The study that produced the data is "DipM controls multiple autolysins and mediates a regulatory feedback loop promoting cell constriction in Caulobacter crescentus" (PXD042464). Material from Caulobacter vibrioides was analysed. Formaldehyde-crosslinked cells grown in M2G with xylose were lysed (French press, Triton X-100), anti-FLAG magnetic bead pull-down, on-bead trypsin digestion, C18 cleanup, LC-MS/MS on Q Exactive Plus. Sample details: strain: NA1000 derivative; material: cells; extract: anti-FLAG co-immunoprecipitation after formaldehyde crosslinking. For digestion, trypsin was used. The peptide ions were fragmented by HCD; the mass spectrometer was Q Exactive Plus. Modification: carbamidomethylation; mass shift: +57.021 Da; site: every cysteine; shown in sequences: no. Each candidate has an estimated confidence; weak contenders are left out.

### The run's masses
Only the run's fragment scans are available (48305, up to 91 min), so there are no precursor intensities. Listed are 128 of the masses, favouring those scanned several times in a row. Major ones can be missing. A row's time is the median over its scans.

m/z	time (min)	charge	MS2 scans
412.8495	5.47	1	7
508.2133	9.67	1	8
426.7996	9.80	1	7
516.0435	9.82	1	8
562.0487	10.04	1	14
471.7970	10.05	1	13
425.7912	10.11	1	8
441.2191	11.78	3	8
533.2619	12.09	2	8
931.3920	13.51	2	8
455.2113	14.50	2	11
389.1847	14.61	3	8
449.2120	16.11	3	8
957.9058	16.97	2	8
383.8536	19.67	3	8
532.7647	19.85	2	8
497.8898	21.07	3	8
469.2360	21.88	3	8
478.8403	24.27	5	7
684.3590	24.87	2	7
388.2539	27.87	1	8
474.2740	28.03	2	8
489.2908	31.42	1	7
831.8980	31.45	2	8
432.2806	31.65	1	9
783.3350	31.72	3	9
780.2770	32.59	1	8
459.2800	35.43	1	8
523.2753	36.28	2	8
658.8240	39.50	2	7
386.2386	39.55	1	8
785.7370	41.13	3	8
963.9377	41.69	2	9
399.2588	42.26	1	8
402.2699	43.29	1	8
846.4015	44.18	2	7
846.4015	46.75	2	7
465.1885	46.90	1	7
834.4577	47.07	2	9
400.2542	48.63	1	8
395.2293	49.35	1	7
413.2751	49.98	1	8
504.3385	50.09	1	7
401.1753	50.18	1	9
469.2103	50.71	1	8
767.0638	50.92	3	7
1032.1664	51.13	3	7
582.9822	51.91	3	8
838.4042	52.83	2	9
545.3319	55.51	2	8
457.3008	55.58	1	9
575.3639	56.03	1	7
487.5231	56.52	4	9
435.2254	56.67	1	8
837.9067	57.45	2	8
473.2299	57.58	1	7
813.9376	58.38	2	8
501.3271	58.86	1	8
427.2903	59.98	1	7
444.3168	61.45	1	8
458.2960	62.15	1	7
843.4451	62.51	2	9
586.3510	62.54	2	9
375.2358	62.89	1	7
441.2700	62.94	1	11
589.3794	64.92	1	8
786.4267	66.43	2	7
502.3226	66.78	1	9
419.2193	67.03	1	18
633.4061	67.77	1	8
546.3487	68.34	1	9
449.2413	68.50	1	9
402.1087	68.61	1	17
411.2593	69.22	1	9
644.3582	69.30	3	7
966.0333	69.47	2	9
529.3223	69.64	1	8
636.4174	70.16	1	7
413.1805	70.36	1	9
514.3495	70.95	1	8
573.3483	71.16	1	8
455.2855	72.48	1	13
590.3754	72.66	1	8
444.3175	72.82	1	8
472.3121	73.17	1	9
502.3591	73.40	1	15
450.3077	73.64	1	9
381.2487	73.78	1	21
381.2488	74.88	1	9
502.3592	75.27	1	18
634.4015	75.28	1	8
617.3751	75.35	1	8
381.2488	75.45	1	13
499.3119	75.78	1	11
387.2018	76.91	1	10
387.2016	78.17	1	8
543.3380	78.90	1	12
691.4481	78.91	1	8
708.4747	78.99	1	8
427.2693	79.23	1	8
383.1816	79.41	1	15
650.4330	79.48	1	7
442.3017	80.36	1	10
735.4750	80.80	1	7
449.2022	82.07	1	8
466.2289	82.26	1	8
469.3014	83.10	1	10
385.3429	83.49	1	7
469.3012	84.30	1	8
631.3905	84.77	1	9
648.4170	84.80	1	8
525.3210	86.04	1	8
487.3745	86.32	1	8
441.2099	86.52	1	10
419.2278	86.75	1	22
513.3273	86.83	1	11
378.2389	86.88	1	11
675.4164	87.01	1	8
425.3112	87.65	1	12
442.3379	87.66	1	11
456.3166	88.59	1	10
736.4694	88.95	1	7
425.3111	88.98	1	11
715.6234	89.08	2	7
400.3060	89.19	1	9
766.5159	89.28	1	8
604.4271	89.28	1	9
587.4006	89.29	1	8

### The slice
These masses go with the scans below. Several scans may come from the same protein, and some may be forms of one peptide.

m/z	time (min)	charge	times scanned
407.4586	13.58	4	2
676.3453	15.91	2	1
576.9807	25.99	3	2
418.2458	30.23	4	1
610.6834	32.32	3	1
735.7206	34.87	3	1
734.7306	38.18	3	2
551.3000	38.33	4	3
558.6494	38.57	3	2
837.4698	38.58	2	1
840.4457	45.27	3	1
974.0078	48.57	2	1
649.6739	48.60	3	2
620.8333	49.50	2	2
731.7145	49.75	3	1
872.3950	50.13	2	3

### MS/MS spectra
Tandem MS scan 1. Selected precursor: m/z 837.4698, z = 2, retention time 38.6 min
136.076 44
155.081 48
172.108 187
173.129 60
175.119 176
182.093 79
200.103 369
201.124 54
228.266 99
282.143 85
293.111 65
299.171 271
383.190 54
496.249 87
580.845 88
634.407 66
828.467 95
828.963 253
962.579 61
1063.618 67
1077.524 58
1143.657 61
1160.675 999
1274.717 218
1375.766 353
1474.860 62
Possible peptides:
#1 QAVTNPTNTLFAIKR: 99%
Peak assignments:
1160.675 y10
200.103 b2
1375.766 y12
299.171 b3
828.963 precursor-NH3++
1274.717 y11
172.108 a2
175.119 y1
828.467 precursor-H2O++
580.845 y10++
496.249 b5-H2O
282.143 b3-NH3
182.093 b2-H2O
1063.618 y9
634.407 y5
1474.860 y13
962.579 y8
1143.657 y10-NH3
173.129 VT-CO internal
383.190 b4-NH3
201.124 VT internal

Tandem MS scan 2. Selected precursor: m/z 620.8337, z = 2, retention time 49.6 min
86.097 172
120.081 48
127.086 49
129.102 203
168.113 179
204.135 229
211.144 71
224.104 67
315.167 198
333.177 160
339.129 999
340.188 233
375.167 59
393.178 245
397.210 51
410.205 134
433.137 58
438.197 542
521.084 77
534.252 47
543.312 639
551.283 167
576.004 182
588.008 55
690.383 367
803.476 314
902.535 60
Possible peptides:
#1 KIAVYDLGGGTF: 60%
#2 other: 40%
Peak assignments:
438.197 y5
690.383 b6
803.476 b7
86.097 imm(L/I)
551.283 y6
120.081 imm(F)

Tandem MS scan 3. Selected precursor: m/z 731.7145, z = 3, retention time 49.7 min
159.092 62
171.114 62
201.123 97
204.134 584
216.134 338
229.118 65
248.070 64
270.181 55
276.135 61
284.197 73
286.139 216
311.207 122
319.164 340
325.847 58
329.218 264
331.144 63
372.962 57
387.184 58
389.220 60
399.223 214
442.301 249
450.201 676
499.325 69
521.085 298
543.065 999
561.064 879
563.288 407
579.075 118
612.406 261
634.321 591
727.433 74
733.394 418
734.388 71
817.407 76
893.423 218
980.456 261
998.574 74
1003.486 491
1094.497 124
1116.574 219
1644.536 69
Possible peptides:
#1 SKIIGIDLGTTNSCVAIMDGK: 99%
Peak assignments:
450.201 y4
634.321 y6
204.134 y2
733.394 y7
563.288 y5
319.164 y3
216.134 b2
329.218 b3
980.456 y9
612.406 b6
442.301 b4
893.423 y8
286.139 GID internal
399.223 IGID internal
1094.497 y10
311.207 b3-H2O
201.123 ID-CO internal
998.574 b10
727.433 b7
284.197 IIG internal
499.325 b5
229.118 ID internal
248.070 SC internal
331.144 CVA internal
171.114 IG internal
387.184 DLGT internal

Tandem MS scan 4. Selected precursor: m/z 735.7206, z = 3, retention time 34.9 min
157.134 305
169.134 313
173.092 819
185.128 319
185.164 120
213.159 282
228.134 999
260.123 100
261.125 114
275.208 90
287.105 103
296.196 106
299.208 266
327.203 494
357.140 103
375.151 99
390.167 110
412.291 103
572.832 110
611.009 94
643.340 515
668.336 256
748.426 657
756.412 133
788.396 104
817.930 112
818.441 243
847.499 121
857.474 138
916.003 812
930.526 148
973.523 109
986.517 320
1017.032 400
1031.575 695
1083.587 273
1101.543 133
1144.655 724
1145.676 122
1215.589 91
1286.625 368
Possible peptides:
#1 TASDPVVEKDKGMVPYEIVK: 90%
Peak assignments:
173.092 b2
916.003 y16++
748.426 y6
1017.032 y18++
847.499 y7
817.930 y14++
390.167 PYE internal
973.523 y17++
296.196 PVV internal
357.140 b4-H2O
260.123 b3
375.151 b4
Probably mixed in: AIANDETLPLEER, 2+, precursor 735.87. Ions: b2 185.128, y5 643.340, y7 857.474, y8 986.517, y9 1101.543, y10 1215.589, y11 1286.625

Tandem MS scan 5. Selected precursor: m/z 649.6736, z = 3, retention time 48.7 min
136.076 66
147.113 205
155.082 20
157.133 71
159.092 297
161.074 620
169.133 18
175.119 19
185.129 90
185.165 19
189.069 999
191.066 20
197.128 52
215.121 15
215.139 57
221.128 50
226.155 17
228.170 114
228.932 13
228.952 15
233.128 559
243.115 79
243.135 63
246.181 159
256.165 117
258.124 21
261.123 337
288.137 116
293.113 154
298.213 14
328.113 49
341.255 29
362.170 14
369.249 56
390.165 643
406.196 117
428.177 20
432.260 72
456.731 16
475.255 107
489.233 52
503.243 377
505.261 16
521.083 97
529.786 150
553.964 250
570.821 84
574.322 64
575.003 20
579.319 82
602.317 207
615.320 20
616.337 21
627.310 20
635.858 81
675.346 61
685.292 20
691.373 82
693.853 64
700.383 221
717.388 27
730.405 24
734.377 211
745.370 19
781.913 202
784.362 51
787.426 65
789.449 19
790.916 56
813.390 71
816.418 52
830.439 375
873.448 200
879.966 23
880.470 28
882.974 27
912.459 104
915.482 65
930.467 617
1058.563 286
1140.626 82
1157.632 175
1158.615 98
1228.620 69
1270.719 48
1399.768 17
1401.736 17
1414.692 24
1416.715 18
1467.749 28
Possible peptides:
#1 GMVPYEIVKGPTGDAWVK: 99%
Peak assignments:
189.069 b2
390.165 PYE internal
161.074 a2
930.467 y9
233.128 PY-CO internal
830.439 y15++
261.123 PY internal
159.092 imm(W)
1058.563 y10
553.964 y15+++
700.383 y13++
602.317 PYEIV internal
147.113 y1
781.913 y14++
873.448 y8
1157.632 y11
246.181 y2
293.113 YE internal
529.786 y10++
406.196 YEI internal
288.137 b3
228.170 y2-H2O
912.459 y9-H2O
579.319 y11++
691.373 y13-H2O++
635.858 y12++
432.260 y3
136.076 imm(Y)
243.135 EI internal
675.346 y6
215.139 EI-CO internal
197.128 VP internal
489.233 VPYE internal
1270.719 y12
341.255 IVK internal
258.124 AW internal
155.082 GP internal
169.133 VP-CO internal
1399.768 y13
456.731 y9-H2O++

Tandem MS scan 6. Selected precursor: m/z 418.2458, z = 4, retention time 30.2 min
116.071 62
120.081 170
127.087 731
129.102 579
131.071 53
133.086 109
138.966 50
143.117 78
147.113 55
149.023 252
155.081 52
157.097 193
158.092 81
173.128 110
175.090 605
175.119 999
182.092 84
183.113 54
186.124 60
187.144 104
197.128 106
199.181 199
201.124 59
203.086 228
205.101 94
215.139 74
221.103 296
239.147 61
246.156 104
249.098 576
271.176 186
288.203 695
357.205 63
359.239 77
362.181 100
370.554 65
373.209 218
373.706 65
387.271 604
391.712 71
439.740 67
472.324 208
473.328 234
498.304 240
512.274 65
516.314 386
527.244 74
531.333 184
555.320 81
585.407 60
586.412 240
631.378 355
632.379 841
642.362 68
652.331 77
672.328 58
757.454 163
Possible peptides:
#1 QATKDAGKIAGLEVLR: 90%
Peak assignments:
175.119 y1
288.203 y2
387.271 y3
516.314 y4
498.304 y4-H2O
271.176 y2-NH3
757.454 y7
182.092 b2-H2O
158.092 y1-NH3
527.244 b5-NH3
391.712 b8-H2O++
672.328 b7

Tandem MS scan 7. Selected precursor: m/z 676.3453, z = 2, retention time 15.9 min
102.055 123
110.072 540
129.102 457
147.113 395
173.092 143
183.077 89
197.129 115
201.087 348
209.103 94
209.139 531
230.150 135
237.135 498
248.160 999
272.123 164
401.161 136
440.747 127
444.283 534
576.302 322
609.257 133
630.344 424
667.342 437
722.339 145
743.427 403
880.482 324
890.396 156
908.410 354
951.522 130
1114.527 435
Possible peptides:
#1 EAAEAHLGEPVTK: 99%
Peak assignments:
248.160 y2
110.072 imm(H)
444.283 y4
129.102 y1-H2O
667.342 precursor-H2O++
630.344 y6
743.427 y7
147.113 y1
908.410 b9
201.087 b2
880.482 y8
576.302 y11++
272.123 b3
890.396 b9-H2O
722.339 b7
173.092 a2
401.161 b4
230.150 y2-H2O
609.257 b6
951.522 y9
440.747 y8++
102.055 a1
197.129 PV internal
209.103 AH internal
183.077 b2-H2O

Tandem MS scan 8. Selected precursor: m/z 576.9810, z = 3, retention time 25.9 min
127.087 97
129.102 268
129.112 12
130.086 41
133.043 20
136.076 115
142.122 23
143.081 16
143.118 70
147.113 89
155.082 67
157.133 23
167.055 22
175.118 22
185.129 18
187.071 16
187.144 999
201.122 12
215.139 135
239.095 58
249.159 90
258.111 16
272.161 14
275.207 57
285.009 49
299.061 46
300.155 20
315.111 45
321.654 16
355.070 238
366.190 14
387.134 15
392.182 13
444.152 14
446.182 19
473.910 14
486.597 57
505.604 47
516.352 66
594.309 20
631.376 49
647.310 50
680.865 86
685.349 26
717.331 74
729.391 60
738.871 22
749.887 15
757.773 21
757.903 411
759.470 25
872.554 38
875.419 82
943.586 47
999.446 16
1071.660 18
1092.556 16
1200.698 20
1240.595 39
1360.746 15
Possible peptides:
#1 TIGPCEQALKDAGLKK: 99%
Peak assignments:
187.144 a2
757.903 y14++
129.102 y1-H2O
215.139 b2
127.087 GP-CO internal
147.113 y1
680.865 y12++
155.082 GP internal
516.352 y5
729.391 y13++
275.207 y2
486.597 y13+++
631.376 y6
943.586 y9
505.604 y14+++
315.111 GPC internal
130.086 y1-NH3
872.554 y8
759.470 y7
157.133 AL-CO internal
1200.698 y11
133.043 imm(C(cam))
185.129 AL internal
1071.660 y10
187.071 DA internal
387.134 PCE internal
444.152 GPCE internal
272.161 b3

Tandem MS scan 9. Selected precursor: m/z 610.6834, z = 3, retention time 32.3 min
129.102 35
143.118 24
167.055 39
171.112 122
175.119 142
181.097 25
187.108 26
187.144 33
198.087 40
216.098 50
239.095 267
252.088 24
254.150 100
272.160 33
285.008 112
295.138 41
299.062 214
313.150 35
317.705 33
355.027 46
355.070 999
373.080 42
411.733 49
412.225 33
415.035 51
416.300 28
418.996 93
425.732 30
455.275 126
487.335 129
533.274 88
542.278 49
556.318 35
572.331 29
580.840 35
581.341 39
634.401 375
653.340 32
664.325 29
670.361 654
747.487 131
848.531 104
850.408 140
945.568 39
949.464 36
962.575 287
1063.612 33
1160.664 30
Compared with scan 1, this peptide measures about 156.10 Da heavier. Recurring here: scan 1's y1, y5, y8, y9, y10 and y10++. Moved by the same mass: scan 1's b3 to 455.275 (b4 here).
Possible peptides:
#1 RQAVTNPTNTLFAIKR: 99%
Peak assignments:
670.361 b6
634.401 y5
962.575 y8
175.119 y1
747.487 y6
487.335 y4
455.275 b4
171.112 AV internal
848.531 y7
254.150 AVT-H2O internal
533.274 b10-H2O++
216.098 TN internal
542.278 b10++
295.138 TNP-H2O internal
198.087 TN-H2O internal
581.341 y10++ isotope
580.840 y10++
556.318 b5
313.150 TNP internal
272.160 AVT internal
1063.612 y9
317.705 y5++
653.340 b6-NH3
1160.664 y10
425.732 b8-H2O++
572.331 y10-NH3++
416.300 y3
143.118 AV-CO internal

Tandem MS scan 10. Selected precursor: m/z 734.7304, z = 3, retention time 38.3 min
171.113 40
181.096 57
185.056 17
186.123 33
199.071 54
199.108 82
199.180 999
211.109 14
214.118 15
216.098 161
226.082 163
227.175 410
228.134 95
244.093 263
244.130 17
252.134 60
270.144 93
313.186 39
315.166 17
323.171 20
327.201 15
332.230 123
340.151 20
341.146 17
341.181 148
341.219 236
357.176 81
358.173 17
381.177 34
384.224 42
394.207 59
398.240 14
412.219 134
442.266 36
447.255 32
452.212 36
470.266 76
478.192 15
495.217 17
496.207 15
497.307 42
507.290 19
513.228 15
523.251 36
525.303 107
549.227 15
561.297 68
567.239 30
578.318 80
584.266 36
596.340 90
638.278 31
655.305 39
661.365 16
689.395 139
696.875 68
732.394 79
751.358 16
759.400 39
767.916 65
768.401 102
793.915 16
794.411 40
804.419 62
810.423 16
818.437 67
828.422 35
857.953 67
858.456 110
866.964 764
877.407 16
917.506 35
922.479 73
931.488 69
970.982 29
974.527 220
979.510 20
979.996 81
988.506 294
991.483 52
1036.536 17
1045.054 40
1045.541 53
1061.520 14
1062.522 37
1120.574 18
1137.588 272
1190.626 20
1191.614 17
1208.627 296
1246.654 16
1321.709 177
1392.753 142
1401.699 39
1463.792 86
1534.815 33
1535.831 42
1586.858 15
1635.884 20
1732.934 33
Possible peptides:
#1 IINEPTAAALAYGLDKNDGKK: 99%
Peak assignments:
199.180 a2
866.964 y17++
227.175 b2
1208.627 y11
988.506 y19++
1137.588 y10
244.093 NE internal
341.219 b3
974.527 y9
1321.709 y12
226.082 NE-H2O internal
216.098 NE-CO internal
341.181 PTAA internal
1392.753 y13
689.395 y6
412.219 PTAAA internal
332.230 y3
858.456 y17-NH3++
525.303 PTAAAL internal
228.134 IN internal
270.144 PTA internal
1463.792 y14
199.108 PT internal
357.176 INE internal
979.996 y19-NH3++
732.394 y14++
470.266 b4
922.479 y18-H2O++
931.488 y18++
696.875 y13++
561.297 y5
818.437 y16++
857.953 y17-H2O++
767.916 y15++
804.419 y7
252.134 PTA-H2O internal
394.207 y7-NH3++
181.096 PT-H2O internal
1535.831 y15 isotope
1045.054 y20++
171.113 GL internal
759.400 y15-NH3++
442.266 a4
917.506 y8
1534.815 y15
186.123 GK internal
1732.934 y17
447.255 y4
1190.626 y11-H2O
979.510 y19-H2O++
1635.884 y16
1120.574 y10-NH3
315.166 TAAA internal
1191.614 y11-NH3
1036.536 y20-NH3++
244.130 DK internal
358.173 DKN internal
341.146 NEP internal
661.365 y12++
810.423 b8
327.201 AAAL internal
214.118 AAA internal

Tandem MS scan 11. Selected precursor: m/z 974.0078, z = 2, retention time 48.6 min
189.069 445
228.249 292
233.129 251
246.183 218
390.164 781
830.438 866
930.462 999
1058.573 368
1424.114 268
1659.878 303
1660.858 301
Same neutral mass as scan 5, at another charge and at about the same time. The peaks in common include that scan's b2, y2, y9, y10 and y15++.
Possible peptides:
#1 GMVPYEIVKGPTGDAWVK: 90%
Peak assignments:
930.462 y9
830.438 y15++
390.164 PYE internal
189.069 b2
1058.573 y10
1659.878 y15
246.183 y2

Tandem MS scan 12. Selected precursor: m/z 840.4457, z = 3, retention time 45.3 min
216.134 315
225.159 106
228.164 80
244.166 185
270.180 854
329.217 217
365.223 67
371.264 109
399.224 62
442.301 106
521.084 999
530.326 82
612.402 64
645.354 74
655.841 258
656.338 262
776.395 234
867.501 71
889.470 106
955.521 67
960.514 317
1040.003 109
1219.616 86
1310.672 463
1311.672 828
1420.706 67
Relative to scan 3, this peptide measures about 326.19 Da heavier. Recurring here: that scan's b2, b3, b4 and b6. Moved by the same mass: that scan's y2 to 530.326 (y5 here), y3 to 645.354 (y6 here), y4 to 776.395 (y7 here), y5 to 889.470 (y8 here), y6 to 960.514 (y9 here).
Possible peptides:
#1 SKIIGIDLGTTNSCVAIMDGKTPK: 99%
Peak assignments:
960.514 y9
216.134 b2
776.395 y7
329.217 b3
244.166 y2
889.470 y8
442.301 b4
1219.616 y11
530.326 y5
645.354 y6
1420.706 y13
612.402 b6
399.224 IGID internal

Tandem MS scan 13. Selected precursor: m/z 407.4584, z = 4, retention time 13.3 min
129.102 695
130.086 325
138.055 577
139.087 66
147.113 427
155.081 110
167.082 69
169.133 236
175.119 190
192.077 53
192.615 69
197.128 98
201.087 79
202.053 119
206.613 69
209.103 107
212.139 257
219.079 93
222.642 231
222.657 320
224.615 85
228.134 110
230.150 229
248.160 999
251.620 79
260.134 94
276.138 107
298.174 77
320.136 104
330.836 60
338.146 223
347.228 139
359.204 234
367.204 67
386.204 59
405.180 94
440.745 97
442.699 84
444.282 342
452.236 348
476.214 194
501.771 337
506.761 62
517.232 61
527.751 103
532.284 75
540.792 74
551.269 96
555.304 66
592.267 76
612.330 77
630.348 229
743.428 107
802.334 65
Compared with scan 7, the neutral mass is about 275.13 Da heavier. Shared peaks include that scan's y1, y2, y4, y6, y7 and y8++. Shifted by that mass: scan 7's b2 to 476.214 (b4 here).
Possible peptides:
#1 M(ox)KEAAEAHLGEPVTK: 99%
Peak assignments:
248.160 y2
129.102 y1-H2O
147.113 y1
444.282 y4
130.086 y1-NH3
212.139 b2-CH4SO
169.133 PV-CO internal
222.642 y4++
230.150 y2-H2O
630.348 y6
338.146 EAH internal
476.214 b4
347.228 y3
209.103 AH internal
743.428 y7
276.138 b2
320.136 EAH-H2O internal
527.751 b10++
197.128 PV internal
440.745 y8++
405.180 b3
442.699 b8++
201.087 EA internal
298.174 PVT internal
612.330 y6-H2O
592.267 b11++
540.792 y10++
555.304 y5-H2O

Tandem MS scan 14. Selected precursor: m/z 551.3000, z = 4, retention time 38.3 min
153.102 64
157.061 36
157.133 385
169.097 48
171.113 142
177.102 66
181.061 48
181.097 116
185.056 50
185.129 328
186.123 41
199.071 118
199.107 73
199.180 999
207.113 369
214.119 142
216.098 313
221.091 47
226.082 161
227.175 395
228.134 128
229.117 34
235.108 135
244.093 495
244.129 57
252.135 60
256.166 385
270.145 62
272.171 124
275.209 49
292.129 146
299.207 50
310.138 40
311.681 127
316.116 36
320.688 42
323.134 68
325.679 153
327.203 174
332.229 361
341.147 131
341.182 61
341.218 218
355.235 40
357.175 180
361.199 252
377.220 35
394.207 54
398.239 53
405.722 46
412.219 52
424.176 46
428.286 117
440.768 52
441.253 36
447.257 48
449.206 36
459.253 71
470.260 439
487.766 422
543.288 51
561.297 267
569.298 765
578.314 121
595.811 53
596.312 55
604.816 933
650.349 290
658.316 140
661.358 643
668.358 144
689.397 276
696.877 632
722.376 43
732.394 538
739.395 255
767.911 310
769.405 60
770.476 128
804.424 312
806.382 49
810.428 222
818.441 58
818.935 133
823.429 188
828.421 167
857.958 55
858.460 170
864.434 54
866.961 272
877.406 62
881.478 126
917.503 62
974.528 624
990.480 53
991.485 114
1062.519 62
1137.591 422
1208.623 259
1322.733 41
Same neutral mass as scan 10, at another charge and at about the same time. The peaks in common include that scan's y10, y11, y12++, y13++, y14++, y15++, y16++ and y17++.
Possible peptides:
#1 IINEPTAAALAYGLDKNDGKK: 99%
Peak assignments:
199.180 a2
604.816 y11++
569.298 y10++
661.358 y12++
696.877 y13++
974.528 y9
732.394 y14++
244.093 NE internal
470.260 b4
487.766 y9++
1137.591 y10
227.175 b2
157.133 AL-CO internal
256.166 AAL internal
207.113 AY-CO internal
332.229 y3
185.129 AL internal
216.098 NE-CO internal
804.424 y7
767.911 y15++
650.349 b6-H2O
689.397 y6
866.961 y17++
561.297 y5
1208.623 y11
739.395 b7
810.428 b8
341.218 b3
357.175 INE internal
327.203 AAAL internal
858.460 y17-NH3++
226.082 NE-H2O internal
292.129 AYG internal
668.358 b6
171.113 GL internal
214.119 AAA internal
235.108 AY internal
341.147 NEP internal
228.134 IN internal
881.478 b9
578.314 y17+++
181.097 PT-H2O internal
199.107 PT internal
459.253 y8++
323.134 NEP-H2O internal
917.503 y8
270.145 PTA internal
341.182 PTAA internal
252.135 PTA-H2O internal
818.441 y16++
244.129 DK internal
596.312 y11-NH3++
857.958 y17-H2O++
394.207 y7-NH3++
864.434 b9-NH3
595.811 y11-H2O++
412.219 PTAAA internal
543.288 y5-H2O
275.209 y2
447.257 y4
221.091 YG internal
722.376 b7-NH3
186.123 GK internal
449.206 YGLD internal
229.117 LD internal

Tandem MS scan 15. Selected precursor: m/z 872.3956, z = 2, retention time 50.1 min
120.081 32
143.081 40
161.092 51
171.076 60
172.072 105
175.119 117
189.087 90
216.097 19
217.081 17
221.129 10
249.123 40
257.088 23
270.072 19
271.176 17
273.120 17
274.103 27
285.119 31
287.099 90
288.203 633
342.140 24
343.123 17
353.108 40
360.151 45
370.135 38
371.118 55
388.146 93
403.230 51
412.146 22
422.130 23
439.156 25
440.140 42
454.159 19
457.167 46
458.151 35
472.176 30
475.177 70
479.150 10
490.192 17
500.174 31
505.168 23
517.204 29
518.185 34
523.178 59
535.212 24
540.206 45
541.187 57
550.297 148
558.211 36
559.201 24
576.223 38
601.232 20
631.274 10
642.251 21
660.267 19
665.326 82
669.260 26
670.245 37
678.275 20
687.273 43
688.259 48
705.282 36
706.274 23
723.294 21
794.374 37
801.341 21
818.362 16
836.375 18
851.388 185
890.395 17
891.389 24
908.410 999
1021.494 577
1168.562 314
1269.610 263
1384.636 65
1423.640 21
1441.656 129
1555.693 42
Possible peptides:
#1 STNGDTFLGGEDFDLR: 99%
Peak assignments:
908.410 y8
288.203 y2
1021.494 y9
1168.562 y10
1269.610 y11
851.388 y7
550.297 y4
1441.656 y13
175.119 y1
172.072 NG internal
388.146 TNGD internal
287.099 NGD internal
189.087 b2
665.326 y5
475.177 b5
1384.636 y12
171.076 b2-H2O
161.092 a2
403.230 y3
457.167 b5-H2O
360.151 b4
1555.693 y14
249.123 TF internal
576.223 b6
794.374 y6
705.282 b7-H2O
558.211 b6-H2O
458.151 b5-NH3
120.081 imm(F)
285.119 b3-H2O
274.103 GDT internal
891.389 y8-NH3
559.201 b6-NH3
342.140 b4-H2O
706.274 b7-NH3
723.294 b7
1423.640 y13-H2O
216.097 TN internal
836.375 b8
271.176 y2-NH3
343.123 b4-NH3
890.395 y8-H2O
273.120 TNG internal
217.081 DT internal
818.362 b8-H2O
221.129 TF-CO internal

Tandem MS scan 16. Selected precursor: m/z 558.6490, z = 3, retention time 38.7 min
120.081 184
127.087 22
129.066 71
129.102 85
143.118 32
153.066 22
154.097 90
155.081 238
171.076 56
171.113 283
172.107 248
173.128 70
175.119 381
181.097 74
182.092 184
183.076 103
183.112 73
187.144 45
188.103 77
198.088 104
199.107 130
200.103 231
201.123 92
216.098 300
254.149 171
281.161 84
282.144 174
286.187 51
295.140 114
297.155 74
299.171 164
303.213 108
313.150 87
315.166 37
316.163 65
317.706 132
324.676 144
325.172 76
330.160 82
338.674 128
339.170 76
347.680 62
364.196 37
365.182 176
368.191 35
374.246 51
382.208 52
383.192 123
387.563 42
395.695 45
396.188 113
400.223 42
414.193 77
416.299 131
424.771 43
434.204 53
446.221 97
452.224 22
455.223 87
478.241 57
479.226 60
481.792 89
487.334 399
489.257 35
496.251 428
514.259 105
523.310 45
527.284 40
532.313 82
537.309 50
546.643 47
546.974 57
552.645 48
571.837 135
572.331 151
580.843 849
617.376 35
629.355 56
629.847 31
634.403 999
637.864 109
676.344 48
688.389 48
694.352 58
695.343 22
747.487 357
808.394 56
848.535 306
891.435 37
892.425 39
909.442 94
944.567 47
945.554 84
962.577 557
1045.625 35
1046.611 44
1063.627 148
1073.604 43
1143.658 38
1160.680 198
The same neutral mass as scan 1, at another charge and at about the same time. Shared peaks include scan 1's b2, b3, y1, y5, y8, y9, y10 and y10++.
Possible peptides:
#1 QAVTNPTNTLFAIKR: 99%
Peak assignments:
634.403 y5
580.843 y10++
962.577 y8
496.251 b5-H2O
487.334 y4
175.119 y1
747.487 y6
848.535 y7
216.098 TN internal
171.113 AV internal
172.107 a2
200.103 b2
1160.680 y10
182.092 b2-H2O
120.081 imm(F)
282.144 b3-NH3
299.171 b3
572.331 y10-NH3++
1063.627 y9
571.837 y10-H2O++
317.706 y5++
416.299 y3
199.107 PT internal
383.192 b4-NH3
295.140 TNP-H2O internal
637.864 y11++
303.213 y2
514.259 b5
198.088 TN-H2O internal
183.076 b2-NH3
909.442 b9-H2O
201.123 VT internal
481.792 y8++
313.150 TNP internal
945.554 y8-NH3
281.161 b3-H2O
532.313 y9++
188.103 TN-CO internal
297.155 VTN-H2O internal
181.097 PT-H2O internal
183.112 VT-H2O internal
173.128 VT-CO internal
694.352 b7-H2O
629.355 y11-NH3++
808.394 b8-H2O
382.208 b4-H2O
374.246 y6++
286.187 y2-NH3
552.645 precursor-H2O+++
688.389 y12++
944.567 y8-H2O
523.310 y9-H2O++
424.771 y7++
400.223 b4
527.284 PTNTL internal
1143.658 y10-NH3
315.166 VTN internal
617.376 y5-NH3
143.118 AV-CO internal

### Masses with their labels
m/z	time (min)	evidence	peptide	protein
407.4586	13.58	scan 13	M(ox)KEAAEAHLGEPVTK	dnaK
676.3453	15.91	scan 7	EAAEAHLGEPVTK	dnaK
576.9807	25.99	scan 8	TIGPCEQALKDAGLKK	dnaK
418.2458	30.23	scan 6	QATKDAGKIAGLEVLR	dnaK
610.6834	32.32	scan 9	RQAVTNPTNTLFAIKR	dnaK
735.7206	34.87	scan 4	TASDPVVEKDKGMVPYEIVK	dnaK
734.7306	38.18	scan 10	IINEPTAAALAYGLDKNDGKK	dnaK
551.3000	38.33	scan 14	IINEPTAAALAYGLDKNDGKK	dnaK
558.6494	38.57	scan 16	QAVTNPTNTLFAIKR	dnaK
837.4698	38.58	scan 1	QAVTNPTNTLFAIKR	dnaK
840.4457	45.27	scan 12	SKIIGIDLGTTNSCVAIMDGKTPK	dnaK
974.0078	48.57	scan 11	GMVPYEIVKGPTGDAWVK	dnaK
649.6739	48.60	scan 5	GMVPYEIVKGPTGDAWVK	dnaK
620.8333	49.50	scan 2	KIAVYDLGGGTF (uncertain)	dnaK, if the peptide is right
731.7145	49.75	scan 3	SKIIGIDLGTTNSCVAIMDGK	dnaK
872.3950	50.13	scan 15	STNGDTFLGGEDFDLR	dnaK

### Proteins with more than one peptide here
- Scans 1, 3, 4, 5, 6, 7, 8, 9, 10, 11, 12, 13, 14, 15 and 16: 12 peptides of Chaperone protein DnaK (dnaK, P20442). These scans cover residues 2-25, 56-71, 76-104, 123-137, 152-188, 215-230 and 311-326 of its 631 residues. Scan 2 may belong here too.